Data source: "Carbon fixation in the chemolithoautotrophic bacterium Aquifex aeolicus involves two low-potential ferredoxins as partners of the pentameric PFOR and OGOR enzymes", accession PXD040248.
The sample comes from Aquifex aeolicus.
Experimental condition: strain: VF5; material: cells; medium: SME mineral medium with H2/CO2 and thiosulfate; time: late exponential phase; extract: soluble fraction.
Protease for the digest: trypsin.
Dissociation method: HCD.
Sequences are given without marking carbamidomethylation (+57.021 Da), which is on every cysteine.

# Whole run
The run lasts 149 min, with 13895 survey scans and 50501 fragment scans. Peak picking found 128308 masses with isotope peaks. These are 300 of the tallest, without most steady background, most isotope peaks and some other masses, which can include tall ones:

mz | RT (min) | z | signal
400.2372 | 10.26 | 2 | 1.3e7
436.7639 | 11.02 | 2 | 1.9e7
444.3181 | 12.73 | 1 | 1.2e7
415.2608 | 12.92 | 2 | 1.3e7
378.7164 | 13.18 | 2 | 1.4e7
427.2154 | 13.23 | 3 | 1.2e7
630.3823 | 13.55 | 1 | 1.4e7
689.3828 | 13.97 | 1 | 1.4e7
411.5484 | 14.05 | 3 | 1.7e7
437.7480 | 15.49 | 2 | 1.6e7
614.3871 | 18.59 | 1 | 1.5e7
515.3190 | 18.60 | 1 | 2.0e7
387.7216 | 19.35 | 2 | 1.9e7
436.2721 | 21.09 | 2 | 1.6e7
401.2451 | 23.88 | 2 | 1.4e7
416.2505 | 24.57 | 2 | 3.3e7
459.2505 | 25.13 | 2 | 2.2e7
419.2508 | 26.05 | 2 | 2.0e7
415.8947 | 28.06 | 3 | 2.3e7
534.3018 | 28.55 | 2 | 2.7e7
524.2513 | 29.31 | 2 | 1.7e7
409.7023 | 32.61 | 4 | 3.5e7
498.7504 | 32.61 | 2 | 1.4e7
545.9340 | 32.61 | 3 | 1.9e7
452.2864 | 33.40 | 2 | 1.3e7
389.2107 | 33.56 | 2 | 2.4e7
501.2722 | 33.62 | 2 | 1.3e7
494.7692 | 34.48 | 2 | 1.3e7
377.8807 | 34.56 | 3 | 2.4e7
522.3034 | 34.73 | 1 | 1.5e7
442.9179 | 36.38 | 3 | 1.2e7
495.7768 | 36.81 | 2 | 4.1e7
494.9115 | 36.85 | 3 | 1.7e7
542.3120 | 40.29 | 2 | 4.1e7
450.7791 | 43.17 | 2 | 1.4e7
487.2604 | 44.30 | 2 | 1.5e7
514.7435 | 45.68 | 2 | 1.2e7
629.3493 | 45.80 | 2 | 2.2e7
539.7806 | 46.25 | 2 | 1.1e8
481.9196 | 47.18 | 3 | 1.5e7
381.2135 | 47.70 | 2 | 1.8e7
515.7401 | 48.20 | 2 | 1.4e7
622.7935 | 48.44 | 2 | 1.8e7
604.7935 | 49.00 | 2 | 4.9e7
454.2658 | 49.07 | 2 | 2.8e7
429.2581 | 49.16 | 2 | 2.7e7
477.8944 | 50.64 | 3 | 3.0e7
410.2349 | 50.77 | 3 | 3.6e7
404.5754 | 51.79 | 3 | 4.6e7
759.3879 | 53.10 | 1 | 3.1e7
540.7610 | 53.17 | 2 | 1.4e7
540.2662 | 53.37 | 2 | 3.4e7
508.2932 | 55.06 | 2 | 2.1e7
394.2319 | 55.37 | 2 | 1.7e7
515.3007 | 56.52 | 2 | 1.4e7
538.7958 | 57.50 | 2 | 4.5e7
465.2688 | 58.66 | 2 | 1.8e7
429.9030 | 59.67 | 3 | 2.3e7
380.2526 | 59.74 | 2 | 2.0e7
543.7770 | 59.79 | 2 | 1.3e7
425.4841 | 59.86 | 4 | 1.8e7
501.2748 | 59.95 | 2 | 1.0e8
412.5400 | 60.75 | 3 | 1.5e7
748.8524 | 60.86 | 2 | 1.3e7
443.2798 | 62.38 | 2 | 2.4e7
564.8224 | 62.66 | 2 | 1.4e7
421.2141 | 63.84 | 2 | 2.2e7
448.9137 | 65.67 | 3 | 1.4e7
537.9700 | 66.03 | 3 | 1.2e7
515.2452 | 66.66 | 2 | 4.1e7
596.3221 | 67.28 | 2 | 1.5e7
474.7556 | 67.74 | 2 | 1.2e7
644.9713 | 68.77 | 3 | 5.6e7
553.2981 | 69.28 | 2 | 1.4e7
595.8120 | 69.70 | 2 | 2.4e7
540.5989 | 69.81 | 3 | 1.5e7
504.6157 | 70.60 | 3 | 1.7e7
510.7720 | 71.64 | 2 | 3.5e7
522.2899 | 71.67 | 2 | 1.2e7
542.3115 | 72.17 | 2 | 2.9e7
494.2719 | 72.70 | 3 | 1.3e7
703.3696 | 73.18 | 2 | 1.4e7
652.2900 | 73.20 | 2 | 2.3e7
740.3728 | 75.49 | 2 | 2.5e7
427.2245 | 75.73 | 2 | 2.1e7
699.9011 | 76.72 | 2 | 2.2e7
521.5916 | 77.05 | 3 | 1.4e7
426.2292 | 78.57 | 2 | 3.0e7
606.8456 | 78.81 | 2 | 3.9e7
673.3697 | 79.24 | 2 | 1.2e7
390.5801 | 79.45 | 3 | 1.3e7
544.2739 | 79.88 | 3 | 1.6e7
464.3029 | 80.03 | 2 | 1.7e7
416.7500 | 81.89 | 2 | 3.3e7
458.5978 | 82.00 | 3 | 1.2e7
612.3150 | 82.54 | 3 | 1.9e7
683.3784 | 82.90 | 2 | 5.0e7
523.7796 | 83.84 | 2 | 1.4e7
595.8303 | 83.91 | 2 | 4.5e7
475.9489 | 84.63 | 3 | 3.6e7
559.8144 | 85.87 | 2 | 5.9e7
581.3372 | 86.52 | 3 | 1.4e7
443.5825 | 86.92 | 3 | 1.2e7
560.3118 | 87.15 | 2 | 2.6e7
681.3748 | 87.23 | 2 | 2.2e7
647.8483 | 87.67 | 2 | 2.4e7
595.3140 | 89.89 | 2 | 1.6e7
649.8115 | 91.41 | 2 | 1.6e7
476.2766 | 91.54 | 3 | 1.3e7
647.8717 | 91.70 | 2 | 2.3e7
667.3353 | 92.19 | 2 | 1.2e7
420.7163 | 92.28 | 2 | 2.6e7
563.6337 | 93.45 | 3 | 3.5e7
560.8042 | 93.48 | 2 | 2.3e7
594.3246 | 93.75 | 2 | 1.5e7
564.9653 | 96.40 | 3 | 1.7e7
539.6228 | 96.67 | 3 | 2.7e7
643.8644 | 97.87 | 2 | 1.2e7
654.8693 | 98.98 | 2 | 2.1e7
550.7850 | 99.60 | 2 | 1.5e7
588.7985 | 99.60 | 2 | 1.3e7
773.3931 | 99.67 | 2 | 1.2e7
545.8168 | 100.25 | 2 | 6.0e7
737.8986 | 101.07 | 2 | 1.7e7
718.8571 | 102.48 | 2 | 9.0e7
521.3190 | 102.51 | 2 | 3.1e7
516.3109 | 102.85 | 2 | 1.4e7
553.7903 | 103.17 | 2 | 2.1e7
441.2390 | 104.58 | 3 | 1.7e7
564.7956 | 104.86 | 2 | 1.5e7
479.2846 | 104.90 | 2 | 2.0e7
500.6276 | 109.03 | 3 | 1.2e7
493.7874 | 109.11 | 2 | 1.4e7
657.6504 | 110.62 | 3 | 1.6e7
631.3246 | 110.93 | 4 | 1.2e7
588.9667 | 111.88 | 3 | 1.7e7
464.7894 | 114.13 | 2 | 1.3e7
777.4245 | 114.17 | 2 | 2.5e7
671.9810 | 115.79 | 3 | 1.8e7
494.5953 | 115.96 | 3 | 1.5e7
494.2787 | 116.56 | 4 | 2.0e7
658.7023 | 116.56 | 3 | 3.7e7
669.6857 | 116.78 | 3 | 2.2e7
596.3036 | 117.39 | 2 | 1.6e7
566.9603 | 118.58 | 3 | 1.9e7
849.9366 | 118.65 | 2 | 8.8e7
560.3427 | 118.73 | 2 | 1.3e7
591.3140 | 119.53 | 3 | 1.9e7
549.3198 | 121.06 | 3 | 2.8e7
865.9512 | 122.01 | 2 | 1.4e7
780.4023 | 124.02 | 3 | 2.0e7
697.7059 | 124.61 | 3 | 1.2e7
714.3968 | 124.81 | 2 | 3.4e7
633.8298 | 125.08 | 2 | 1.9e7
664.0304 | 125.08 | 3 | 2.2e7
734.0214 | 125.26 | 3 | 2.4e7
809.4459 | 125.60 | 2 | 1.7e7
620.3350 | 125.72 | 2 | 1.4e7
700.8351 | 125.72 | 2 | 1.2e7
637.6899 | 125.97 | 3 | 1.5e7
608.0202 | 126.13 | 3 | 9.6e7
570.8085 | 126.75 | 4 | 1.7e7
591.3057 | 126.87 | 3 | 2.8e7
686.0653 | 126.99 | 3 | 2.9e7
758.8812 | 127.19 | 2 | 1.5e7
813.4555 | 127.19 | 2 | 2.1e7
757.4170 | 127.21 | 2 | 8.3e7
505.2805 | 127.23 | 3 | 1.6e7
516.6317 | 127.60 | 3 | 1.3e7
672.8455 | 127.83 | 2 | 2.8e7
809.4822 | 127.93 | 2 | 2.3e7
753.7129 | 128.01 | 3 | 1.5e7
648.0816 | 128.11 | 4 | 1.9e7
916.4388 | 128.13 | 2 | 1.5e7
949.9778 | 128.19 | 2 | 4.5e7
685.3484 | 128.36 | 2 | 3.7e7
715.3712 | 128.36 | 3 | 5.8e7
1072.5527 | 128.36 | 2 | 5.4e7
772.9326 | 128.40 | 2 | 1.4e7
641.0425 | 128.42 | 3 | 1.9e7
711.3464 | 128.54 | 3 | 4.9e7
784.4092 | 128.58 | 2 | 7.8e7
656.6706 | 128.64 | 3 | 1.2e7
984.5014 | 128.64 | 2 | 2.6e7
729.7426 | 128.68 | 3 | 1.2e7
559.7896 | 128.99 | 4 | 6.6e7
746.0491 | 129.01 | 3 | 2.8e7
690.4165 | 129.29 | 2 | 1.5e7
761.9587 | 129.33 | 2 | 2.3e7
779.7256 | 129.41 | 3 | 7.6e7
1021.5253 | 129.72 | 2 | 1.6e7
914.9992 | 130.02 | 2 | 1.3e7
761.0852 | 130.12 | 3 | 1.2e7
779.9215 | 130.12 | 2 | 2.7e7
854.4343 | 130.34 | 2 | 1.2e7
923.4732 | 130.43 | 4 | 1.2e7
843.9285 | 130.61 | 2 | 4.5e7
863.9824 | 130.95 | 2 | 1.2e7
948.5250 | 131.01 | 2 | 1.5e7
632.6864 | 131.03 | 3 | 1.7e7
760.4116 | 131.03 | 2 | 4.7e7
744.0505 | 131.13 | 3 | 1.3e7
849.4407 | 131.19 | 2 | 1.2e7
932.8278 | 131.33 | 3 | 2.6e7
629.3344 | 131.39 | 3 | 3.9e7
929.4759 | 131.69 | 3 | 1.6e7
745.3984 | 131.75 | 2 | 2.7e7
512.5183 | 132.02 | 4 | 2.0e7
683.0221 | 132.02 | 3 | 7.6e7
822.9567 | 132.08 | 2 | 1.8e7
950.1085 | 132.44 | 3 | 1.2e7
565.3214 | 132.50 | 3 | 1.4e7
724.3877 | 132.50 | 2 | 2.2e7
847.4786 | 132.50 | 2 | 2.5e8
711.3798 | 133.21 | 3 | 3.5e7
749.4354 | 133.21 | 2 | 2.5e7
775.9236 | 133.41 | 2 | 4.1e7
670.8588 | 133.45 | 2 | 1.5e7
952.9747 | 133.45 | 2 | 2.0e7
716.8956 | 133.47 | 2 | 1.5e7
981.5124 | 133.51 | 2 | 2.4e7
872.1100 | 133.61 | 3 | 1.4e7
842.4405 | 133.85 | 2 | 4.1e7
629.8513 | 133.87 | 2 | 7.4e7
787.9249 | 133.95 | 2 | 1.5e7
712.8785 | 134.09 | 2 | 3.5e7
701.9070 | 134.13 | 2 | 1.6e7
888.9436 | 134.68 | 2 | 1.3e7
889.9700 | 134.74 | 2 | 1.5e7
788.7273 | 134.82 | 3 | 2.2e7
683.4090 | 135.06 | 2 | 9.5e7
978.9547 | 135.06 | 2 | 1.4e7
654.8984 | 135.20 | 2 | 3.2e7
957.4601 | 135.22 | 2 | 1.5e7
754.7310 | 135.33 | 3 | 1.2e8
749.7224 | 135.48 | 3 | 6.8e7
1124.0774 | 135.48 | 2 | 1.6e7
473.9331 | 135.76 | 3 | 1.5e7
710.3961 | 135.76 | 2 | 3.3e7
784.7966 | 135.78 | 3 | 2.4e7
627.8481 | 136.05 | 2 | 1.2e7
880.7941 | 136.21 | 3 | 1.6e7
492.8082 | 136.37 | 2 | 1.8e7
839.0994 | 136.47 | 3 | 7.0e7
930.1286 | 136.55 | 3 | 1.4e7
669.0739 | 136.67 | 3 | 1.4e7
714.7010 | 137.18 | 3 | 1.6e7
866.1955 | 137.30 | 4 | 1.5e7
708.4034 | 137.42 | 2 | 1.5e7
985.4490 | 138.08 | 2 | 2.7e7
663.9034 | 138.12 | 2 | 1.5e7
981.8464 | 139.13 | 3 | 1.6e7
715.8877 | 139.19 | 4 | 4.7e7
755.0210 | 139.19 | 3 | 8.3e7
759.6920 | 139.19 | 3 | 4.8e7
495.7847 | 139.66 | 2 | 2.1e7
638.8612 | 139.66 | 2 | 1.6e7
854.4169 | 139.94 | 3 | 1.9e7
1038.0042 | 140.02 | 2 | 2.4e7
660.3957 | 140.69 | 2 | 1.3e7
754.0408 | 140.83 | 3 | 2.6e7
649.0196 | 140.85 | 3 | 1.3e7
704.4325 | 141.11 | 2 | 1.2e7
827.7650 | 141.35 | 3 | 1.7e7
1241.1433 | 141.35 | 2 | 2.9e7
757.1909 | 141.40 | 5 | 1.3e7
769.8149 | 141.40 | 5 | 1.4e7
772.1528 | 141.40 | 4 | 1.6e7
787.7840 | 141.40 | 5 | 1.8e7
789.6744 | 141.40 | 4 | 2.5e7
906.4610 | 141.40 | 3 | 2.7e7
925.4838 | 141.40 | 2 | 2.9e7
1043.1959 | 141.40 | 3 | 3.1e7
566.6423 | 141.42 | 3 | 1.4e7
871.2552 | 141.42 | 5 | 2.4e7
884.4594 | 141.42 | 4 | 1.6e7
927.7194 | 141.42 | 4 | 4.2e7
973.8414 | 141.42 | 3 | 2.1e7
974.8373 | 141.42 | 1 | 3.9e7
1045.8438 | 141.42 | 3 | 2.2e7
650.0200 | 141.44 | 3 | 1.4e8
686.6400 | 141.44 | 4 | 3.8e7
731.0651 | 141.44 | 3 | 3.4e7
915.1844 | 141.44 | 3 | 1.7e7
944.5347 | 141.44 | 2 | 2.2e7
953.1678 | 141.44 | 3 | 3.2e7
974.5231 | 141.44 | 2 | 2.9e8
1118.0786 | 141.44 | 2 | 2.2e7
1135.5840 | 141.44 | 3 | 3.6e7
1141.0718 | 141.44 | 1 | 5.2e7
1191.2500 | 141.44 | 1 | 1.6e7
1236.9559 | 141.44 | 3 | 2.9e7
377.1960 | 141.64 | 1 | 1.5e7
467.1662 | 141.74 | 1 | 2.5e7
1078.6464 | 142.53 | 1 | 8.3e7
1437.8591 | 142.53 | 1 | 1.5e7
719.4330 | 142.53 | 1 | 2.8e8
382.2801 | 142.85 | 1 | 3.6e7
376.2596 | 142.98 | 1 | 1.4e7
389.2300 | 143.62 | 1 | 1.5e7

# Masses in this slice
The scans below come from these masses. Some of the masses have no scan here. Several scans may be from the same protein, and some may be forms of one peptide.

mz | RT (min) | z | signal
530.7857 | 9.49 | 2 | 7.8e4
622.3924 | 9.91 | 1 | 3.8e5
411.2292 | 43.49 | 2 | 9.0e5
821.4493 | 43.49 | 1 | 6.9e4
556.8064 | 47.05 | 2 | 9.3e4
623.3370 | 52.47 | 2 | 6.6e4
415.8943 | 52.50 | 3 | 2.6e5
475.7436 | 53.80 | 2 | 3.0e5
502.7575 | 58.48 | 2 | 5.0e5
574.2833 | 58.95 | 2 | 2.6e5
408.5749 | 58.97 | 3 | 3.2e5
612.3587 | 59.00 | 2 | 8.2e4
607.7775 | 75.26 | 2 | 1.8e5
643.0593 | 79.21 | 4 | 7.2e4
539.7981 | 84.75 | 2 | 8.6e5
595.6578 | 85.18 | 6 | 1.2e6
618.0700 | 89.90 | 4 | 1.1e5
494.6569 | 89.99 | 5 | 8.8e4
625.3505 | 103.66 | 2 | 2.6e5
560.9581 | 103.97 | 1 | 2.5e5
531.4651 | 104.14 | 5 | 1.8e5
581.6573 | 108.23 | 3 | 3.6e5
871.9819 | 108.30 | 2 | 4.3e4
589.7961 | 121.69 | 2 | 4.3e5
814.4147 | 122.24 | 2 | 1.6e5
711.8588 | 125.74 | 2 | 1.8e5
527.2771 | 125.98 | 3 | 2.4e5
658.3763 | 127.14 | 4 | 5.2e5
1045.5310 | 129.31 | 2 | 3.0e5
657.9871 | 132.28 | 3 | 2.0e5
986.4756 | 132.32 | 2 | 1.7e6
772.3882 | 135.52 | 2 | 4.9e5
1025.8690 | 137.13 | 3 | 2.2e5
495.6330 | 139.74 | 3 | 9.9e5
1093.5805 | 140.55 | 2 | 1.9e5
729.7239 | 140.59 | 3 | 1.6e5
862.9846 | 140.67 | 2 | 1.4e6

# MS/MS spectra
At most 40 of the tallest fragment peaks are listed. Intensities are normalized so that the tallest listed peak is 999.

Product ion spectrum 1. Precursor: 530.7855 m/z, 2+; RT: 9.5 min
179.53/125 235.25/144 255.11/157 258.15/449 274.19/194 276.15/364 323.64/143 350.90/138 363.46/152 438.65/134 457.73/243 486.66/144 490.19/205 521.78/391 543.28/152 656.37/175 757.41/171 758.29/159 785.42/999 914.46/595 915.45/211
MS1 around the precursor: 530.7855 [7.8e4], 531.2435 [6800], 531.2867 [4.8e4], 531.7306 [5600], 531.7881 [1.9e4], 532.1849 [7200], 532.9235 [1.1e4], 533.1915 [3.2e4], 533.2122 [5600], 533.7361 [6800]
Ranked matches: {"REKELEEK": "moderate, 70%"}
Protein: Protein GrpE (grpE, O66745), if the peptide is right
Annotated peaks:
mz,ion
258.15,y2-H2O+
276.15,y2+
457.73,b7++
521.78,p-H2O++
543.28,b4+
656.37,b5+
757.41,y6-H2O+
785.42,b6+
914.46,b7+

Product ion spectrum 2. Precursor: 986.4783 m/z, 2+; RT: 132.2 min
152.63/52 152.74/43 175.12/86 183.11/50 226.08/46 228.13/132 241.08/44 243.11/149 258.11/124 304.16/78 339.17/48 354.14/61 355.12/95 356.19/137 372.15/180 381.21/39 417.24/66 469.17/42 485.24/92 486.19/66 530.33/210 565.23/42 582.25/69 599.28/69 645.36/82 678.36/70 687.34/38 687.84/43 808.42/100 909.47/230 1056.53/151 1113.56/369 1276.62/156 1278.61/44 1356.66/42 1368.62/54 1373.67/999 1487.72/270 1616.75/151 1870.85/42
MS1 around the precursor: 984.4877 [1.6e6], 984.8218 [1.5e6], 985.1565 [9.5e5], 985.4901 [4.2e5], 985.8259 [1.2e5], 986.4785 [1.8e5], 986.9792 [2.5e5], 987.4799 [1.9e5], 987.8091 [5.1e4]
Ranked matches: {"INQENPYGFTYDLLER": "very high, 99%"}
Protein: GGDEF domain-containing protein (aq_387, O66708)
Annotated peaks:
mz,ion
175.12,y1+
228.13,b2+
243.11,internal NQ
258.11,internal QE
304.16,y2+
339.17,b3-NH3+
354.14,internal NQE-H2O
356.19,b3+
372.15,internal NQE
417.24,y3+
485.24,b4+
486.19,internal NQEN
530.33,y4+
582.25,b5-NH3+
599.28,b5+
645.36,y5+
687.34,y11++
808.42,y6+
909.47,y7+
1056.53,y8+
1113.56,y9+
1276.62,y10+
1373.67,y11+
1487.72,y12+
1616.75,y13+

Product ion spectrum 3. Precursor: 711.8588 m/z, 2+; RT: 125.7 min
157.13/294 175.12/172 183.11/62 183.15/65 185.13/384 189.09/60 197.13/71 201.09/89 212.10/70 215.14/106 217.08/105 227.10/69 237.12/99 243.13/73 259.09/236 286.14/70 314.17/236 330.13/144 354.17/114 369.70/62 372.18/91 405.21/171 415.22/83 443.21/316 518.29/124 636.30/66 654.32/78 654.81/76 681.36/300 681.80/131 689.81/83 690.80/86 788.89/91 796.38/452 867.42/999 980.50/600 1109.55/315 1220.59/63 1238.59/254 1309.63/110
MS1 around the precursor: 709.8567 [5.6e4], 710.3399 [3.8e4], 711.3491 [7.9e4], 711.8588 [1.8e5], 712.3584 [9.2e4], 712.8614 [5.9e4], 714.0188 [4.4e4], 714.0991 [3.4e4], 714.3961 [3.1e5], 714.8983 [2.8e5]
Ranked matches: {"LAEEIADYLTER": "very high, 99%"}
Protein: UvrABC system protein B (uvrB, O67708)
Annotated peaks:
mz,ion
157.13,a2+
175.12,y1+
185.13,b2+
197.13,internal LT-H2O
201.09,internal AE
215.14,internal LT
243.13,internal EI
259.09,internal EE
314.17,b3+
330.13,internal AEE
354.17,internal EEI-H2O
372.18,internal EEI
405.21,y3+
415.22,a4+
443.21,b4+
518.29,y4+
681.36,y5+
796.38,y6+
867.42,y7+
980.50,y8+
1109.55,y9+
1220.59,y10-H2O+
1238.59,y10+
1309.63,y11+

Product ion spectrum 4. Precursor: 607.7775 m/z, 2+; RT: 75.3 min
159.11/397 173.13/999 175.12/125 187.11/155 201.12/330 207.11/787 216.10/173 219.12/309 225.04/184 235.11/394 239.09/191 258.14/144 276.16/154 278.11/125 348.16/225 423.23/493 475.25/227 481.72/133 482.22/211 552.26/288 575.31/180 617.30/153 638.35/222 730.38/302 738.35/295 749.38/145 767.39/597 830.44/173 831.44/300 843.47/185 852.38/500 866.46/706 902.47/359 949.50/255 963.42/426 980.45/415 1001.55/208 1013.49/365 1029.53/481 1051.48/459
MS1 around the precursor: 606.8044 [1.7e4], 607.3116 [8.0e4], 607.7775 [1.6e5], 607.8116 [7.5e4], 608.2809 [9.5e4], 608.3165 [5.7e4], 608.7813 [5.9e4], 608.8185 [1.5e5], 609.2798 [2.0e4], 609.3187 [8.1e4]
Ranked matches: {"YAQNWEFEK": "very high, 99%"}
Protein: UvrABC system protein B (uvrB, O67708)
Annotated peaks:
mz,ion
207.11,a2+
235.11,b2+
258.14,y2-H2O+
276.16,y2+
423.23,y3+
481.72,y7-H2O++
482.22,y7-NH3++
552.26,y4+
738.35,y5+
852.38,y6+
963.42,y7-NH3+
980.45,y7+
1051.48,y8+
Looks chimeric with: SLM[Oxidation]VEQYTVK, charge 2, m/z 607.31; its peaks: b2+ 201.12, b3+ 348.16, y5+ 638.35, y6+ 767.39, y7+ 866.46, y8+ 1013.49

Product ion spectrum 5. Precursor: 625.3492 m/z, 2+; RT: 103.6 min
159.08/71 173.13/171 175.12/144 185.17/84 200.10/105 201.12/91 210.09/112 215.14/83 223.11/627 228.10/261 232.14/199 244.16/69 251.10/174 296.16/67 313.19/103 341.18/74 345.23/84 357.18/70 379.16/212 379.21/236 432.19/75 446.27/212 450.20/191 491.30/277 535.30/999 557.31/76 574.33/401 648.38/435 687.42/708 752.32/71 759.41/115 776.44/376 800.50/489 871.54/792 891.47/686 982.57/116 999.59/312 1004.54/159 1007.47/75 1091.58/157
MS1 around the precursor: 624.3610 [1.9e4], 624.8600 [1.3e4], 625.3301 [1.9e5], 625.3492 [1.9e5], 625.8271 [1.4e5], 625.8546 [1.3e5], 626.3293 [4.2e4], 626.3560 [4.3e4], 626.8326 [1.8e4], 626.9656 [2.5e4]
Ranked matches: {"SYQALIQTIGR": "very high, 99%"}
Protein: UvrABC system protein B (uvrB, O67708)
Annotated peaks:
mz,ion
175.12,y1+
200.10,internal QA
215.14,internal TI
223.11,a2+
232.14,y2+
251.10,b2+
313.19,internal QAL
345.23,y3+
379.16,b3+
432.19,b4-H2O+
446.27,y4+
450.20,b4+
491.30,y9-H2O++
557.31,y5-NH3+
574.33,y5+
687.42,y6+
800.50,y7+
871.54,y8+
982.57,y9-NH3+
999.59,y9+

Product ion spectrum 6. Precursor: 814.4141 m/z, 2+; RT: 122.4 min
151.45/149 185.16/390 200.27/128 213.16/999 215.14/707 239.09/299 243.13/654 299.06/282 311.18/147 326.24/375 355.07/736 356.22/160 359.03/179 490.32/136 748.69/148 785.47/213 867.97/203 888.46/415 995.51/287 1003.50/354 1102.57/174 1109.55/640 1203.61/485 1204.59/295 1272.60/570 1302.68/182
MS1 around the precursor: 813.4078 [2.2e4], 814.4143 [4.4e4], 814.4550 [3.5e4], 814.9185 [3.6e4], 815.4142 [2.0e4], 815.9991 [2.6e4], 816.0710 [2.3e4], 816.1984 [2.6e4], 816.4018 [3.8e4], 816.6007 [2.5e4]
Ranked matches: {"ELIYNNIDELTYK": "high, 90%"}
Protein: GGDEF domain-containing protein (aq_387, O66708)
Annotated peaks:
mz,ion
215.14,a2+
243.13,b2+
356.22,b3+
995.51,y8+
1109.55,y9+
1272.60,y10+

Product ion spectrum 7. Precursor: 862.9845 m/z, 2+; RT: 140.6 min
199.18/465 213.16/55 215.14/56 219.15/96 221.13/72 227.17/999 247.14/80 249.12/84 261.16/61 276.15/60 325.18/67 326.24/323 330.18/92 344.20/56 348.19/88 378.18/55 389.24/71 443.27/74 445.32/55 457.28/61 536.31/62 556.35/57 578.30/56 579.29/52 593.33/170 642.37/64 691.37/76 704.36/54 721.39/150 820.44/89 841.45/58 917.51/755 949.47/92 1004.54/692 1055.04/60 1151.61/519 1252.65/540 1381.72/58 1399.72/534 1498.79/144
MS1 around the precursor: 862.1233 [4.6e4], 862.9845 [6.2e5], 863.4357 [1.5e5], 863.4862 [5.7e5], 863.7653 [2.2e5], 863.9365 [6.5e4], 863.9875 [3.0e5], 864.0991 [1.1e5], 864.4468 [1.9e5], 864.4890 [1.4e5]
Ranked matches: {"LLVFTFSPVQGFIEK": "very high, 99%"}
Protein: GGDEF domain-containing protein (aq_387, O66708)
Annotated peaks:
mz,ion
199.18,a2+
213.16,internal LV
219.15,internal VF-CO
221.13,internal FT-CO
227.17,b2+
247.14,internal VF
249.12,internal FT
261.16,internal FI
276.15,y2+
325.18,internal PVQ
326.24,b3+
330.18,internal VFT-H2O
348.19,internal VFT
389.24,y3+
536.31,y4+
556.35,b5-H2O+
593.33,y5+
691.37,y12-H2O++
704.36,y6-NH3+
721.39,y6+
917.51,y8+
1004.54,y9+
1151.61,y10+
1252.65,y11+
1381.72,y12-H2O+
1399.72,y12+
1498.79,y13+

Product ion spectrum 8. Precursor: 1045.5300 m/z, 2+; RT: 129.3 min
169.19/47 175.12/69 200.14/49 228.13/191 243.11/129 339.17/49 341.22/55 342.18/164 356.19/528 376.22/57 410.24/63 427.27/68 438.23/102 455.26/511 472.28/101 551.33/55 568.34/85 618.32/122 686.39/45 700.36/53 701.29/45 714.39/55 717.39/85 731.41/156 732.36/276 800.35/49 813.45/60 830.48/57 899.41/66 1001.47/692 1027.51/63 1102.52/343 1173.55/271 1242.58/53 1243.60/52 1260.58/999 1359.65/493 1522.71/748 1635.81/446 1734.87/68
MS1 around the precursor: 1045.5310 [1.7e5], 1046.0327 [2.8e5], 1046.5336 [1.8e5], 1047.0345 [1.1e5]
Ranked matches: {"INQVIYVSATPGDWELER": "very high, 99%"}
Protein: UvrABC system protein B (uvrB, O67708)
Annotated peaks:
mz,ion
175.12,y1+
200.14,a2+
228.13,b2+
243.11,internal NQ
339.17,b3-NH3+
341.22,internal QVI
342.18,internal NQV
356.19,b3+
376.22,internal VIY
427.27,a4+
438.23,b4-NH3+
455.26,b4+
568.34,b5+
714.39,b6-NH3+
731.41,b6+
732.36,y5+
813.45,b7-NH3+
830.48,b7+
1001.47,y8+
1102.52,y9+
1173.55,y10+
1242.58,y11-H2O+
1260.58,y11+
1359.65,y12+
1522.71,y13+
1635.81,y14+
1734.87,y15+

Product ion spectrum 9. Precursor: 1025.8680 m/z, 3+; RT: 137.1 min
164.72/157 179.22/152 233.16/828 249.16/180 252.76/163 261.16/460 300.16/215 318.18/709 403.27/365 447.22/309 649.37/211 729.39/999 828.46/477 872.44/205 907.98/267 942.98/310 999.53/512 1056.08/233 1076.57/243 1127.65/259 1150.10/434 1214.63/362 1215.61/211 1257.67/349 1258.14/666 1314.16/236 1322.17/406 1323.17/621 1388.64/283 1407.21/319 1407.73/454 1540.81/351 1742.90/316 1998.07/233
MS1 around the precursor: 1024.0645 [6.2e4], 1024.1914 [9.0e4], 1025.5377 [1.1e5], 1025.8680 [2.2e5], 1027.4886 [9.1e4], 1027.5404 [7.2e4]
Ranked matches: {"IFGIESQGMILAASDGENLSVIVPDRDVK isolated at M+2": "high, 85%"}
Protein: Methionine--tRNA ligase (metG', O66738)
Annotated peaks:
mz,ion
233.16,a2+
261.16,b2+
300.16,internal GIE
318.18,b3+
447.22,internal FGIE
729.39,y6+
828.46,y7+
942.98,y18++
999.53,y19++
1056.08,y20++
1127.65,y10+
1150.10,y22++
1257.67,y24++
1322.17,y25++
1407.21,y27++
1540.81,y14+
1742.90,y16+
1998.07,y19+

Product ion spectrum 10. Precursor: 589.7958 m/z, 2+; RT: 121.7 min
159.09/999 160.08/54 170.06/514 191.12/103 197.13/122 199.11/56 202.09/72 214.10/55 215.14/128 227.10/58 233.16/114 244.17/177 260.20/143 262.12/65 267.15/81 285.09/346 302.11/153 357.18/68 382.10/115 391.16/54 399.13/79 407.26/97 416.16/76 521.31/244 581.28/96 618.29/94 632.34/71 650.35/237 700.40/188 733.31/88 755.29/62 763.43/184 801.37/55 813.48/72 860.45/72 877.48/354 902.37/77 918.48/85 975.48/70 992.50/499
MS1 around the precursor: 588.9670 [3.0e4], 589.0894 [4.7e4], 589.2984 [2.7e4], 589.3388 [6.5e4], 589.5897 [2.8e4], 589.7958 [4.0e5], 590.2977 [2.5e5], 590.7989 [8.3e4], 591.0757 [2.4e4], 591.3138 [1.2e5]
Ranked matches: {"WDNLENFIK": "very high, 99%"}
Protein: GGDEF domain-containing protein (aq_387, O66708)
Annotated peaks:
mz,ion
159.09,imm W
260.20,y2+
262.12,internal NF
302.11,b2+
357.18,internal NLE
391.16,internal ENF
399.13,b3-NH3+
407.26,y3+
416.16,b3+
521.31,y4+
581.28,p-NH3++
632.34,y5-H2O+
650.35,y5+
755.29,b6-NH3+
763.43,y6+
860.45,y7-NH3+
877.48,y7+
902.37,b7-NH3+
975.48,y8-NH3+
992.50,y8+

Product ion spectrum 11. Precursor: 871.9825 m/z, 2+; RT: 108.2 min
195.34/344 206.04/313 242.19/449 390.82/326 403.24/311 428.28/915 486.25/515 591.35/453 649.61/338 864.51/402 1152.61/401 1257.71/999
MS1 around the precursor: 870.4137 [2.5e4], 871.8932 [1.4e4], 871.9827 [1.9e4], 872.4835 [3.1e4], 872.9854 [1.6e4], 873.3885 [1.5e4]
Ranked matches: {"LKEDPDVEIIYPAIK": "high, 90%"}
Protein: GGDEF domain-containing protein (aq_387, O66708)
Annotated peaks:
mz,ion
242.19,b2+
428.28,y4+
486.25,b4+
591.35,y5+
1152.61,b10+
1257.71,y11+

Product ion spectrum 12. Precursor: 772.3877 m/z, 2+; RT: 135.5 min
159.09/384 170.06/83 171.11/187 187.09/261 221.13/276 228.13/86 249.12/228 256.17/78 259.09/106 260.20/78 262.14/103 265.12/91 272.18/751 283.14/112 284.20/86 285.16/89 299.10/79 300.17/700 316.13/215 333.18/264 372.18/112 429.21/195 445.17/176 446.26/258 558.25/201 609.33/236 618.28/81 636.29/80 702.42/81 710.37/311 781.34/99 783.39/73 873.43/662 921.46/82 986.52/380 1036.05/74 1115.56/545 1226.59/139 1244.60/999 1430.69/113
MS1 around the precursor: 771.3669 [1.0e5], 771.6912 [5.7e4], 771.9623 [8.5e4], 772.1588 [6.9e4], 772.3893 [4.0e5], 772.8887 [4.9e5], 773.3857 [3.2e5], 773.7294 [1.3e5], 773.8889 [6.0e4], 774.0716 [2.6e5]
Ranked matches: {"IWEEIYTYIADK": "very high, 99%"}
Protein: GGDEF domain-containing protein (aq_387, O66708)
Annotated peaks:
mz,ion
159.09,imm W
259.09,internal EE
262.14,y2+
265.12,internal YT
272.18,a2+
300.17,b2+
316.13,internal WE
333.18,y3+
372.18,internal EEI
429.21,b3+
445.17,internal WEE
446.26,y4+
558.25,b4+
609.33,y5+
710.37,y6+
873.43,y7+
986.52,y8+
1115.56,y9+
1226.59,y10-H2O+
1244.60,y10+
1430.69,y11+

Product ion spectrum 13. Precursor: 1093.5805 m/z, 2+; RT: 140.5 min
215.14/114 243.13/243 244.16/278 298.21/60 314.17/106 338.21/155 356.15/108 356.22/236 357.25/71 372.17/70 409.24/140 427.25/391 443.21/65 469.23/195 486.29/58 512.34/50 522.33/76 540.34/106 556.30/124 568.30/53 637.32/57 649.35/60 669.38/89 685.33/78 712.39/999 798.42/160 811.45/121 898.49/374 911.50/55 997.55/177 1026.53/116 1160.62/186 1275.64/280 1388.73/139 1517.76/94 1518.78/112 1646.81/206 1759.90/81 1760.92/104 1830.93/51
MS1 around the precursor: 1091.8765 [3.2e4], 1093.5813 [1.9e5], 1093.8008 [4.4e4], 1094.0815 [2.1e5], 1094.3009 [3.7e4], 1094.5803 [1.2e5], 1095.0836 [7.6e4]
Ranked matches: {"ELLAIEELDYVSVPEELPK": "very high, 99%"}
Protein: UvrABC system protein B (uvrB, O67708)
Annotated peaks:
mz,ion
215.14,a2+
243.13,b2+
244.16,y2+
298.21,internal LLA
314.17,internal AIE
338.21,b3-H2O+
356.15,internal PEE
356.22,b3+
372.17,internal IEE
409.24,b4-H2O+
427.25,b4+
443.21,internal AIEE
469.23,internal PEEL
486.29,y4+
512.34,a5+
522.33,b5-H2O+
540.34,b5+
669.38,b6+
712.39,y6+
798.42,b7+
811.45,y7+
898.49,y8+
911.50,b8+
997.55,y9+
1026.53,b9+
1160.62,y10+
1275.64,y11+
1388.73,y12+
1517.76,y13+
1518.78,y13+ isotope
1646.81,y14+
1759.90,y15+
1830.93,y16+

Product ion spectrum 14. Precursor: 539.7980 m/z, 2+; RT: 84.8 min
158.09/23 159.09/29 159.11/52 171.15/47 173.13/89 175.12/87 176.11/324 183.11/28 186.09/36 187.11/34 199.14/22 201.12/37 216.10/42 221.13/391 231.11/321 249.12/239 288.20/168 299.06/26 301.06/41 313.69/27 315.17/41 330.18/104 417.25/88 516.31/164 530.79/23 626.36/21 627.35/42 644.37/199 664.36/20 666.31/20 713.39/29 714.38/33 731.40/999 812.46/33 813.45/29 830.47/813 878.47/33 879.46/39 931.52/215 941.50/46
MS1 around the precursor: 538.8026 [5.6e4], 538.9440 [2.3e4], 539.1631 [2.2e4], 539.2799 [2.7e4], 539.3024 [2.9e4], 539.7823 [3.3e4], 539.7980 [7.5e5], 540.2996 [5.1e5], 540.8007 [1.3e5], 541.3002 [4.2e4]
Ranked matches: {"FTVEKGELR": "very high, 99%"}
Protein: Reverse gyrase (ENJ61_06090, A0A7C5QIN9)
Annotated peaks:
mz,ion
158.09,y1-NH3+
173.13,internal TV-CO
175.12,y1+
183.11,internal TV-H2O
201.12,internal TV
221.13,a2+
231.11,b2-H2O+
249.12,b2+
288.20,y2+
315.17,internal EKG
330.18,b3-H2O+
417.25,y3+
530.79,p-H2O++
713.39,y6-H2O+
714.38,y6-NH3+
731.40,y6+
812.46,y7-H2O+
813.45,y7-NH3+
830.47,y7+
931.52,y8+

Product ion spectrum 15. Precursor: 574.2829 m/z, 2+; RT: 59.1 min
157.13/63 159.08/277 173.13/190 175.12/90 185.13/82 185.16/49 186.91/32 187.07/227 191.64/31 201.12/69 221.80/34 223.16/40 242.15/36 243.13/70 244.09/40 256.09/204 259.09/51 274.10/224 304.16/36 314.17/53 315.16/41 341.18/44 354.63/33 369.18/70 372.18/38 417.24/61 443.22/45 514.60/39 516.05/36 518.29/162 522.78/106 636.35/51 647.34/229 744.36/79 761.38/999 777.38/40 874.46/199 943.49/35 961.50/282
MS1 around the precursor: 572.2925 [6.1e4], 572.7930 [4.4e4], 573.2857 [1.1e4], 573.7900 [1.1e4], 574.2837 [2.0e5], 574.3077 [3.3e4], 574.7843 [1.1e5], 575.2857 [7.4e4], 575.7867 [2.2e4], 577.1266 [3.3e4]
Ranked matches: {"DASINETLER": "very high, 99%"}
Protein: UvrABC system protein B (uvrB, O67708)
Annotated peaks:
mz,ion
159.08,a2+
173.13,internal SI-CO
175.12,y1+
187.07,b2+
201.12,internal SI
243.13,internal LE
244.09,internal NE
256.09,b3-H2O+
274.10,b3+
304.16,y2+
315.16,y5-H2O++
369.18,b4-H2O+
417.24,y3+
518.29,y4+
647.34,y5+
744.36,y6-NH3+
761.38,y6+
874.46,y7+
943.49,y8-H2O+
961.50,y8+

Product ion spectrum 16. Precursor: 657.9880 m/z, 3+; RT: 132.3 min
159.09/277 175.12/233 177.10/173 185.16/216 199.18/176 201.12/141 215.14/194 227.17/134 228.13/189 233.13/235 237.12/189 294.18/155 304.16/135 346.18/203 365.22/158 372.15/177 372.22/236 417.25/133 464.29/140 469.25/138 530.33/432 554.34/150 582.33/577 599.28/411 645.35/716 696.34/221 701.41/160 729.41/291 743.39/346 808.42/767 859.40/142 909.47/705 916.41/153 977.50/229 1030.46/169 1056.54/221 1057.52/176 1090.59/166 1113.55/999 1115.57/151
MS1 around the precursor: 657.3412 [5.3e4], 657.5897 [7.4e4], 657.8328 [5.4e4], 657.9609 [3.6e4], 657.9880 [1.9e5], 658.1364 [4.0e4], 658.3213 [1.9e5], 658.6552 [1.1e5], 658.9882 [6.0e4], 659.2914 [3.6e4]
Same neutral mass as scan 2, at another charge and at about the same time. Shared peaks include that scan's y2+, y3+, y4+, y5+, y6+, y7+, y8+ and y9+.
Ranked matches: {"INQENPYGFTYDLLER": "very high, 99%"}
Protein: GGDEF domain-containing protein (aq_387, O66708)
Annotated peaks:
mz,ion
175.12,y1+
199.18,internal LL-CO
227.17,internal LL
228.13,b2+
304.16,y2+
372.15,internal NQE
417.25,y3+
530.33,y4+
599.28,b5+
645.35,y5+
696.34,b6+
808.42,y6+
859.40,b7+
909.47,y7+
916.41,b8+
1056.54,y8+
1113.55,y9+

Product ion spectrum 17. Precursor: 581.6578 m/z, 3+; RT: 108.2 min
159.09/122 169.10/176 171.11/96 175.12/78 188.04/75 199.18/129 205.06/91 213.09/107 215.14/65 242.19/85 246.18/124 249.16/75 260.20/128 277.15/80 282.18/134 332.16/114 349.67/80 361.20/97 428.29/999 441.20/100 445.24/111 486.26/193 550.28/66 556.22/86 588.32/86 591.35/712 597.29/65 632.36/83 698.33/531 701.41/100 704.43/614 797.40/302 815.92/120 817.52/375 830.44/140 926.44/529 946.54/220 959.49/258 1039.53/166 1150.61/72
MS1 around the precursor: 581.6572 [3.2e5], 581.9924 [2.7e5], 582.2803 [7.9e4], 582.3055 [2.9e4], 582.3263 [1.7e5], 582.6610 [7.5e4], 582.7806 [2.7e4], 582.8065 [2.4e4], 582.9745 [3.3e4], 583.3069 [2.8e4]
Same neutral mass as scan 11, at another charge and at about the same time. The peaks in common include scan 11's b2+, b4+, y4+ and y5+.
Ranked matches: {"LKEDPDVEIIYPAIK": "very high, 99%"}
Protein: GGDEF domain-containing protein (aq_387, O66708)
Annotated peaks:
mz,ion
169.10,internal PA
213.09,internal DP
242.19,b2+
249.16,internal IY-CO
260.20,y2+
277.15,internal IY
282.18,internal PAI
332.16,internal YPA
349.67,b6++
428.29,y4+
441.20,internal PDVE
445.24,internal IYPA
486.26,b4+
591.35,y5+
698.33,b6+
704.43,y6+
797.40,b7+
817.52,y7+
926.44,b8+
1039.53,b9+

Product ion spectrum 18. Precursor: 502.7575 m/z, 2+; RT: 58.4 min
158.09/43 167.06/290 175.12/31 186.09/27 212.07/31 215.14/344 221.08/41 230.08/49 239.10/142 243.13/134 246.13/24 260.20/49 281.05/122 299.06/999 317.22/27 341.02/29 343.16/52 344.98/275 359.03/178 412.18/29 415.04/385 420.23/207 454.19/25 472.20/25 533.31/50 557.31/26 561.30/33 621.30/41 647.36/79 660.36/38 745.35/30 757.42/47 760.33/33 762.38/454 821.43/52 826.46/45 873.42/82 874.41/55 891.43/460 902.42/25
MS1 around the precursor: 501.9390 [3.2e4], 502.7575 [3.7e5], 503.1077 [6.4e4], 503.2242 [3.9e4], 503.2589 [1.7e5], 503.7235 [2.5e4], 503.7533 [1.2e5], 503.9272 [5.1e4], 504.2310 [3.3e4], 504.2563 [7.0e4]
Ranked matches: {"IEDNICLK": "very high, 99%"}
Protein: GGDEF domain-containing protein (aq_387, O66708)
Annotated peaks:
mz,ion
215.14,a2+
243.13,b2+
260.20,y2+
343.16,internal DNI
420.23,y3+
454.19,b4-H2O+
472.20,b4+
533.31,y4+
647.36,y5+
745.35,y6-NH3+
762.38,y6+
873.42,y7-H2O+
891.43,y7+

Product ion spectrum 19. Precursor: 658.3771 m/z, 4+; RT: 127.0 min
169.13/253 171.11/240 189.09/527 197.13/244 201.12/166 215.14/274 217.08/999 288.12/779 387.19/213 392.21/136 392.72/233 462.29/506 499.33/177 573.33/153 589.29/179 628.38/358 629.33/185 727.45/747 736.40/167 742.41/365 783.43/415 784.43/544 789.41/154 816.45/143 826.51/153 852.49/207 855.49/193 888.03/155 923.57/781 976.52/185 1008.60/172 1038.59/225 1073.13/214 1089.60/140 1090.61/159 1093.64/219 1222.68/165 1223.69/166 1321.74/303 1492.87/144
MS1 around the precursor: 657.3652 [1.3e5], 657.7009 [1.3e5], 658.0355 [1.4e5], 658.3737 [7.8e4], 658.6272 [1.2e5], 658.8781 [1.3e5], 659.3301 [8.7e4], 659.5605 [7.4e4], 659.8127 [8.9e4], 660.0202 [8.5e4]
Ranked matches: {"SEAVVEQIVRPTGLLDPVVEVRPK": "very high, 99%"}
Protein: UvrABC system protein B (uvrB, O67708)
Annotated peaks:
mz,ion
169.13,internal PV-CO
171.11,internal AV
189.09,a2+
197.13,internal PV
217.08,b2+
288.12,b3+
387.19,b4+
462.29,y8++
499.33,y4+
628.38,y5+
727.45,y6+
826.51,y7+
888.03,y16++
923.57,y8+
1008.60,y18++
1038.59,y9+
1073.13,y19++

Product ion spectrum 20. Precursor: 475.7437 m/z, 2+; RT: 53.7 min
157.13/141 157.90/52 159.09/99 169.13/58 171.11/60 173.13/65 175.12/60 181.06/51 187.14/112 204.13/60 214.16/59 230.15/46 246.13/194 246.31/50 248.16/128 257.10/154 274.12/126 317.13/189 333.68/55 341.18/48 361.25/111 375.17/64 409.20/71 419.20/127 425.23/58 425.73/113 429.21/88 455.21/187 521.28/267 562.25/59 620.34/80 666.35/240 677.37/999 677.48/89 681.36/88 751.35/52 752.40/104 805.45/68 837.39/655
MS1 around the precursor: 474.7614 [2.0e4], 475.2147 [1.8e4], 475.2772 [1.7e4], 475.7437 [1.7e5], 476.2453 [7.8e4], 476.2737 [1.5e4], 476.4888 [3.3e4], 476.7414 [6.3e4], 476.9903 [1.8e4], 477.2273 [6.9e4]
Ranked matches: {"LCGVCLTK": "very high, 99%"}
Protein: GGDEF domain-containing protein (aq_387, O66708)
Annotated peaks:
mz,ion
230.15,y2-H2O+
246.13,a2+
248.16,y2+
274.12,b2+
317.13,internal CGV
361.25,y3+
375.17,internal CLT
419.20,y7++
521.28,y4+
620.34,y5+
677.37,y6+
837.39,y7+

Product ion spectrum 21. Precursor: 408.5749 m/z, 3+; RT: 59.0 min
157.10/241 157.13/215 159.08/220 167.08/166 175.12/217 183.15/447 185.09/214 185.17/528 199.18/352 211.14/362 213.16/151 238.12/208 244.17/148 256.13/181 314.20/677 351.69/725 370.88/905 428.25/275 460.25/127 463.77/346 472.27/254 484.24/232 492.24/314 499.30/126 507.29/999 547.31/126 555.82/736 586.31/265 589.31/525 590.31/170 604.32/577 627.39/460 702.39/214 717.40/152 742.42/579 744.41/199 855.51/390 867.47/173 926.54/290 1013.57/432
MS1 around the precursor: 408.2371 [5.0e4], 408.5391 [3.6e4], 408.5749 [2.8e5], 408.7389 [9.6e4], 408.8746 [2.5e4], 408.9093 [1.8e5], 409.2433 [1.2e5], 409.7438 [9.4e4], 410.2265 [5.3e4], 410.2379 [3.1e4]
Ranked matches: {"LPSALDNRPLK": "very high, 99%"}
Protein: UvrABC system protein B (uvrB, O67708)
Annotated peaks:
mz,ion
157.10,internal PS-CO
159.08,internal SA
167.08,internal PS-H2O
183.15,a2+
185.09,internal PS
211.14,b2+
238.12,internal PSA-H2O
256.13,internal PSA
314.20,y5++
370.88,y10+++
428.25,y7++
463.77,y8++
484.24,internal PSALD
507.29,y9++
547.31,y10-NH3++
555.82,y10++
627.39,y5+
742.42,y6+
855.51,y7+
867.47,b8+
926.54,y8+
1013.57,y9+

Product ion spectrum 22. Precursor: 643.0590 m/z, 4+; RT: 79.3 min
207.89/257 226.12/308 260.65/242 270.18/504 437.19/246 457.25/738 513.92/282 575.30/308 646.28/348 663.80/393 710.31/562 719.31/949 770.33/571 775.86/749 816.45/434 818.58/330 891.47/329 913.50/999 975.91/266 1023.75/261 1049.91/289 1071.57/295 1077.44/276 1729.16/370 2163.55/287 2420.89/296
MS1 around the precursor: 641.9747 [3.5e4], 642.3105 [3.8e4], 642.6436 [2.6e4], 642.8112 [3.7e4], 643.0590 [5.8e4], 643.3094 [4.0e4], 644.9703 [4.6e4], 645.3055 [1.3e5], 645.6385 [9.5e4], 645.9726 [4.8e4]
Ranked matches: not identified

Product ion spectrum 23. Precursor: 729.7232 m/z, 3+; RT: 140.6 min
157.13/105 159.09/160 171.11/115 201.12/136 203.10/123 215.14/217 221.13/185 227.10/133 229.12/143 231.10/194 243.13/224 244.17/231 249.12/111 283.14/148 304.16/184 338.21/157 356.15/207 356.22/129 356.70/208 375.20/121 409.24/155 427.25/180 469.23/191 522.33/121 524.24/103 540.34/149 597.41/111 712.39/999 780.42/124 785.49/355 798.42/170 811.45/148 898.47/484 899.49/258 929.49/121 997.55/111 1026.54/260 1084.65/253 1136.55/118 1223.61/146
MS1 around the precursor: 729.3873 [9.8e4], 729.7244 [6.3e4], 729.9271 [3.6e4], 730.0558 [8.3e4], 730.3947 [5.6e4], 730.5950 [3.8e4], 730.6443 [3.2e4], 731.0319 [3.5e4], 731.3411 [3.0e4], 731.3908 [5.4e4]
Ranked matches: {"ELLAIEELDYVSVPEELPK isolated at M+1": "very high, 99%"}
Protein: UvrABC system protein B (uvrB, O67708)
Annotated peaks:
mz,ion
201.12,internal LD-CO
215.14,a2+
227.10,internal PE
229.12,internal LD
243.13,b2+
244.17,y2+
338.21,b3-H2O+
356.15,internal PEE
356.22,b3+
356.70,y6++
409.24,b4-H2O+
427.25,b4+
469.23,internal PEEL
522.33,b5-H2O+
540.34,b5+
712.39,y6+
780.42,b7-H2O+
798.42,b7+
811.45,y7+
997.55,y9+
1026.54,b9+

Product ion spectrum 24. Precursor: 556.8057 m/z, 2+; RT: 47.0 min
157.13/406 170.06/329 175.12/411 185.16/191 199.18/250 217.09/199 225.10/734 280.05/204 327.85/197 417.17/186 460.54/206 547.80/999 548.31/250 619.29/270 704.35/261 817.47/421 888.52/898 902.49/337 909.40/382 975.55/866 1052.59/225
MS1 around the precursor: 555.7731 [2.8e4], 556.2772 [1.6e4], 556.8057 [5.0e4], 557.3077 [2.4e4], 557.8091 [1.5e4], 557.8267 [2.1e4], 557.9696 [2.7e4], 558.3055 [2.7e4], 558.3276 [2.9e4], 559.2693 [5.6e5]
Ranked matches: {"HSATISVLER": "high, 90%"}
Protein: UvrABC system protein B (uvrB, O67708)
Annotated peaks:
mz,ion
175.12,y1+
225.10,b2+
547.80,p-H2O++
817.47,y7+
888.52,y8+
975.55,y9+

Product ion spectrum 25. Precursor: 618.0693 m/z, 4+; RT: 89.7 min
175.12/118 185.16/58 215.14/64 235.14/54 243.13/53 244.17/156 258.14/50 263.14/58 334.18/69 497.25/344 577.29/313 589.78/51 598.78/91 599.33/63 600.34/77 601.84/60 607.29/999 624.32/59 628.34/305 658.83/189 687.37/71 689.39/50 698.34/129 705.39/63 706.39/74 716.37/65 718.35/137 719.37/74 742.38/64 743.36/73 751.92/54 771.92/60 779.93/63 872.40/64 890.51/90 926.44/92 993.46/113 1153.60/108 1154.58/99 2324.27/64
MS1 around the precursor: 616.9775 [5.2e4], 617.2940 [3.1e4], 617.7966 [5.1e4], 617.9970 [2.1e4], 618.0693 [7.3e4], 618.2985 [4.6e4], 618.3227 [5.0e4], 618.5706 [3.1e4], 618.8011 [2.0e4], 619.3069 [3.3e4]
Ranked matches: {"LKEDPDVEIIYPAIKEHDSEK isolated at M+1": "high, 90%"}
Protein: GGDEF domain-containing protein (aq_387, O66708)
Annotated peaks:
mz,ion
258.14,y2-H2O+
577.29,y10++
658.83,y11++
698.34,b6+
742.38,b13++
771.92,y13++
872.40,y7+
926.44,b8+
1153.60,y10+

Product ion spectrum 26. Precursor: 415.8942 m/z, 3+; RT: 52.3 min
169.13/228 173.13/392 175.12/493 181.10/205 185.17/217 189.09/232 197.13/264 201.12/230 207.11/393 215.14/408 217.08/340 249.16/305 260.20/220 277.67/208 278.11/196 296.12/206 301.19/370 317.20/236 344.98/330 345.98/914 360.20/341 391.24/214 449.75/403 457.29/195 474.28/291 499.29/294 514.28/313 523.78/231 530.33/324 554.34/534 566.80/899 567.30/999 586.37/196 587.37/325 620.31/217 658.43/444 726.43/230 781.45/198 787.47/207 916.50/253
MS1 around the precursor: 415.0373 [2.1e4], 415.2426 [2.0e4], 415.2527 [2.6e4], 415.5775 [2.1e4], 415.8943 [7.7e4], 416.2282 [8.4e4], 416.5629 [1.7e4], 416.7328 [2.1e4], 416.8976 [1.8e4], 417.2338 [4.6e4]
Ranked matches: {"LSEEEKEILR": "very high, 99%"}
Protein: GGDEF domain-containing protein (aq_387, O66708)
Annotated peaks:
mz,ion
173.13,a2+
175.12,y1+
201.12,b2+
449.75,y7-H2O++
514.28,y8-H2O++
530.33,y4+
566.80,y9++
567.30,y9++ isotope
658.43,y5+
787.47,y6+
916.50,y7+

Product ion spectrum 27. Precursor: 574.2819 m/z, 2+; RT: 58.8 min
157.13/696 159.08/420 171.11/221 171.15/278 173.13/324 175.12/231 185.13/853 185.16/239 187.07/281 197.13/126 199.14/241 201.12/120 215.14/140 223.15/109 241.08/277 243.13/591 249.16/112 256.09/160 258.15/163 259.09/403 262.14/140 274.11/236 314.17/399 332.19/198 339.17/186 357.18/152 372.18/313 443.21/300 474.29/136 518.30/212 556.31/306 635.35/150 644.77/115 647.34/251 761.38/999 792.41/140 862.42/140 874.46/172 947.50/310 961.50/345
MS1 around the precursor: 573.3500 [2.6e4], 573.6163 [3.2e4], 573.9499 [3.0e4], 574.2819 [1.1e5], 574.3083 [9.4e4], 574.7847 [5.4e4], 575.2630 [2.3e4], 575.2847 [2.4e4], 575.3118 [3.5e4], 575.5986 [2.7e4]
The same precursor as scan 15 and at about the same time. Shared peaks include scan 15's b2+, b3+, y1+, y4+, y5+, y6+, y7+ and y8+.
Ranked matches: {"DASINETLER": "very high, 99%"}
Protein: UvrABC system protein B (uvrB, O67708)
Annotated peaks:
mz,ion
159.08,a2+
175.12,y1+
187.07,b2+
256.09,b3-H2O+
274.11,b3+
339.17,internal INE-H2O
357.18,internal INE
518.30,y4+
647.34,y5+
761.38,y6+
874.46,y7+
961.50,y8+

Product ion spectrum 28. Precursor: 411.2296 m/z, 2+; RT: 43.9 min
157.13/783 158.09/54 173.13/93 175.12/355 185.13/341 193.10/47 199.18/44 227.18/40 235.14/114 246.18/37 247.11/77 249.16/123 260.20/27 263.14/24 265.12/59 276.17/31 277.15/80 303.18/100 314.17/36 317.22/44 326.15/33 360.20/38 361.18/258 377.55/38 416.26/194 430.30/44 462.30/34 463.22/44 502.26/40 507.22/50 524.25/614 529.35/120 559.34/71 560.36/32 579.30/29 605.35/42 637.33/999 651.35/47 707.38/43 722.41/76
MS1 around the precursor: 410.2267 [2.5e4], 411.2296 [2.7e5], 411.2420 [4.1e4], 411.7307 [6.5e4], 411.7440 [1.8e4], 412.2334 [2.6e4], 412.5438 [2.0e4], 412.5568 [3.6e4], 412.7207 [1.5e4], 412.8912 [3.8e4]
Ranked matches: {"AILYADR": "high, 95%"}
Protein: UvrABC system protein B (uvrB, O67708)
Annotated peaks:
mz,ion
157.13,a2+
158.09,y1-NH3+
175.12,y1+
185.13,b2+
199.18,internal IL-CO
227.18,internal IL
249.16,internal LY-CO
277.15,internal LY
361.18,y3+
507.22,y4-NH3+
524.25,y4+
637.33,y5+

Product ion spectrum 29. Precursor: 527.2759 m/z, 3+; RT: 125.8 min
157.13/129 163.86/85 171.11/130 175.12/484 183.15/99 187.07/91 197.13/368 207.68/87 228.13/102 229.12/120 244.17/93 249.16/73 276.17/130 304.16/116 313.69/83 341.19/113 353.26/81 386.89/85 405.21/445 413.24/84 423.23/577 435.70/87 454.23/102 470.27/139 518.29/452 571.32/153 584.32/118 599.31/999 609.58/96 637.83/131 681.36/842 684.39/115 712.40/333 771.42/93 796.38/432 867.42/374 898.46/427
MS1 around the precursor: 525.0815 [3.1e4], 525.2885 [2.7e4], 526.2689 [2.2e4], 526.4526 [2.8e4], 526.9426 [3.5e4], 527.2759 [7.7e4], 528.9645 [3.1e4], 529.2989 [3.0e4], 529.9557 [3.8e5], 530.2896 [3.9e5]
Ranked matches: {"RLAEEIADYLTER isolated at M+1": "very high, 99%"}
Protein: UvrABC system protein B (uvrB, O67708)
Annotated peaks:
mz,ion
175.12,y1+
187.07,internal AD
304.16,y2+
341.19,y5++
405.21,y3+
470.27,b4+
518.29,y4+
571.32,a5+
599.31,b5+
681.36,y5+
712.40,b6+
796.38,y6+
867.42,y7+
898.46,b8+

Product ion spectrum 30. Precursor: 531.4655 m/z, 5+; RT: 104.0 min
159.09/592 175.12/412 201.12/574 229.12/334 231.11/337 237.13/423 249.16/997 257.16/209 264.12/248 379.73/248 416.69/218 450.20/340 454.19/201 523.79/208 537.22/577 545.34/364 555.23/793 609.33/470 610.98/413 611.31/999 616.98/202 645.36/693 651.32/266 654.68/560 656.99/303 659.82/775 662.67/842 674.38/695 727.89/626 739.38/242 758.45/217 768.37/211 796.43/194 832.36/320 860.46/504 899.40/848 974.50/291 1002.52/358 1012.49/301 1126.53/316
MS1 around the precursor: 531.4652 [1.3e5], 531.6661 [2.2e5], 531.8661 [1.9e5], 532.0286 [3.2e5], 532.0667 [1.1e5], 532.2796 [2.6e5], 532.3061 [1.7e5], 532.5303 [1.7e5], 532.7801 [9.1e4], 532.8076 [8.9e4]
Ranked matches: {"VHGCTLCGERPALDLNWEELRK": "high, 90%"}
Protein: GGDEF domain-containing protein (aq_387, O66708)
Annotated peaks:
mz,ion
159.09,imm W
237.13,b2+
454.19,b4+
537.22,b5-H2O+
545.34,y4+
555.23,b5+
609.33,y15+++
662.67,y16+++
674.38,y5+
860.46,y6+
974.50,y7+
Looks chimeric with: YLQEHPELIDEIDQKVR, charge 4, m/z 532.03; its peaks: y1+ 175.12, y5+ 645.36, y6+ 758.45, b6+ 768.37, y8+ 1002.52

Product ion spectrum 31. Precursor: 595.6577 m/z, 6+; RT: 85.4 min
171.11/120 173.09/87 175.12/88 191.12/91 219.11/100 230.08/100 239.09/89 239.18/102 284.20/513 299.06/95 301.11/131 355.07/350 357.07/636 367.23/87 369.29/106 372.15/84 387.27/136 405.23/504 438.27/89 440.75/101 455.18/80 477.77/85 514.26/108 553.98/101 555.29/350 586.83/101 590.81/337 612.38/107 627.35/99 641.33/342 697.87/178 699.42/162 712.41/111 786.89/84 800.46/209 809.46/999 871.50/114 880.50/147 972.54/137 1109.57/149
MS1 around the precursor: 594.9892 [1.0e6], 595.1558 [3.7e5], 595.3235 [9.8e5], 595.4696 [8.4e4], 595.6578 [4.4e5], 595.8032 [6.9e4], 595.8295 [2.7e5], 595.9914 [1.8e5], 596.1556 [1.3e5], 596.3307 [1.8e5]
Ranked matches: not identified

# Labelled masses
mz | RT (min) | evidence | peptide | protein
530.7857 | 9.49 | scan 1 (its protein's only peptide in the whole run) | REKELEEK (uncertain) | grpE, if the peptide is right (rests on one peptide)
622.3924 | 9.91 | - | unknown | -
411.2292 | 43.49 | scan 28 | AILYADR | uvrB
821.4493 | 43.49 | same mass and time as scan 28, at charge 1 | AILYADR | uvrB
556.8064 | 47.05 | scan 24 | HSATISVLER | uvrB
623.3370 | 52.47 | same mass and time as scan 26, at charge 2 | LSEEEKEILR | GGDEF domain-containing protein (O66708)
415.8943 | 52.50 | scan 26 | LSEEEKEILR | GGDEF domain-containing protein (O66708)
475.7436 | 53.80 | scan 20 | LCGVCLTK | GGDEF domain-containing protein (O66708)
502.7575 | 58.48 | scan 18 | IEDNICLK | GGDEF domain-containing protein (O66708)
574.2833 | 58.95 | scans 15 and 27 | DASINETLER | uvrB
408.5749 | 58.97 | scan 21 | LPSALDNRPLK | uvrB
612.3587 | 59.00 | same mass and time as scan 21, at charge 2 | LPSALDNRPLK | uvrB
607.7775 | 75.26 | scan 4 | YAQNWEFEK | uvrB
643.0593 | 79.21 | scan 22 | unknown | -
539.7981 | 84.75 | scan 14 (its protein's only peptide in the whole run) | FTVEKGELR | Reverse gyrase (A0A7C5QIN9) (rests on one peptide)
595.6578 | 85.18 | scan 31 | unknown | -
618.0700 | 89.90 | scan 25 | LKEDPDVEIIYPAIKEHDSEK isolated at M+1 | GGDEF domain-containing protein (O66708)
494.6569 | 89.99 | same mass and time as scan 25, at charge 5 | LKEDPDVEIIYPAIKEHDSEK isolated at M+1 | GGDEF domain-containing protein (O66708)
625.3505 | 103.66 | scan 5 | SYQALIQTIGR | uvrB
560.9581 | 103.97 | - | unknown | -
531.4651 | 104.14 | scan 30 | VHGCTLCGERPALDLNWEELRK | GGDEF domain-containing protein (O66708)
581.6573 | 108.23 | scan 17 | LKEDPDVEIIYPAIK | GGDEF domain-containing protein (O66708)
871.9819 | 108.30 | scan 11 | LKEDPDVEIIYPAIK | GGDEF domain-containing protein (O66708)
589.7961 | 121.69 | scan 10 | WDNLENFIK | GGDEF domain-containing protein (O66708)
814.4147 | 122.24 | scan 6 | ELIYNNIDELTYK | GGDEF domain-containing protein (O66708)
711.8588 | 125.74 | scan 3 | LAEEIADYLTER | uvrB
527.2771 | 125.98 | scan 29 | RLAEEIADYLTER isolated at M+1 | uvrB
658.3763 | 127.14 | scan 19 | SEAVVEQIVRPTGLLDPVVEVRPK | uvrB
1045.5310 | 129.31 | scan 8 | INQVIYVSATPGDWELER | uvrB
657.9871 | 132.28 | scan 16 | INQENPYGFTYDLLER | GGDEF domain-containing protein (O66708)
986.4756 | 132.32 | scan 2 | INQENPYGFTYDLLER | GGDEF domain-containing protein (O66708)
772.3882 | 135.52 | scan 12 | IWEEIYTYIADK | GGDEF domain-containing protein (O66708)
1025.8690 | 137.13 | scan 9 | IFGIESQGMILAASDGENLSVIVPDRDVK isolated at M+2 | metG'
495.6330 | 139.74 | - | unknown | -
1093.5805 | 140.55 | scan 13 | ELLAIEELDYVSVPEELPK | uvrB
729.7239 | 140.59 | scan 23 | ELLAIEELDYVSVPEELPK isolated at M+1 | uvrB
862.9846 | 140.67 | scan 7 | LLVFTFSPVQGFIEK | GGDEF domain-containing protein (O66708)

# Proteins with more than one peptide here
- Scans 2, 6, 7, 10, 11, 12, 16, 17, 18, 20, 25, 26 and 30: 11 peptides of GGDEF domain-containing protein (aq_387, O66708). These scans cover residues 3-17, 42-62, 92-103, 153-168, 189-210, 223-230, 269-278, 296-308, 389-396 and 497-505 of its 621 residues.
- Scans 3, 4, 5, 8, 13, 15, 19, 21, 23, 24, 27, 28 and 29: 11 peptides of UvrABC system protein B (uvrB, O67708). These scans cover residues 115-124, 127-136, 371-381, 389-430, 459-471, 533-543, 552-558, 597-615 and 637-645 of its 663 residues.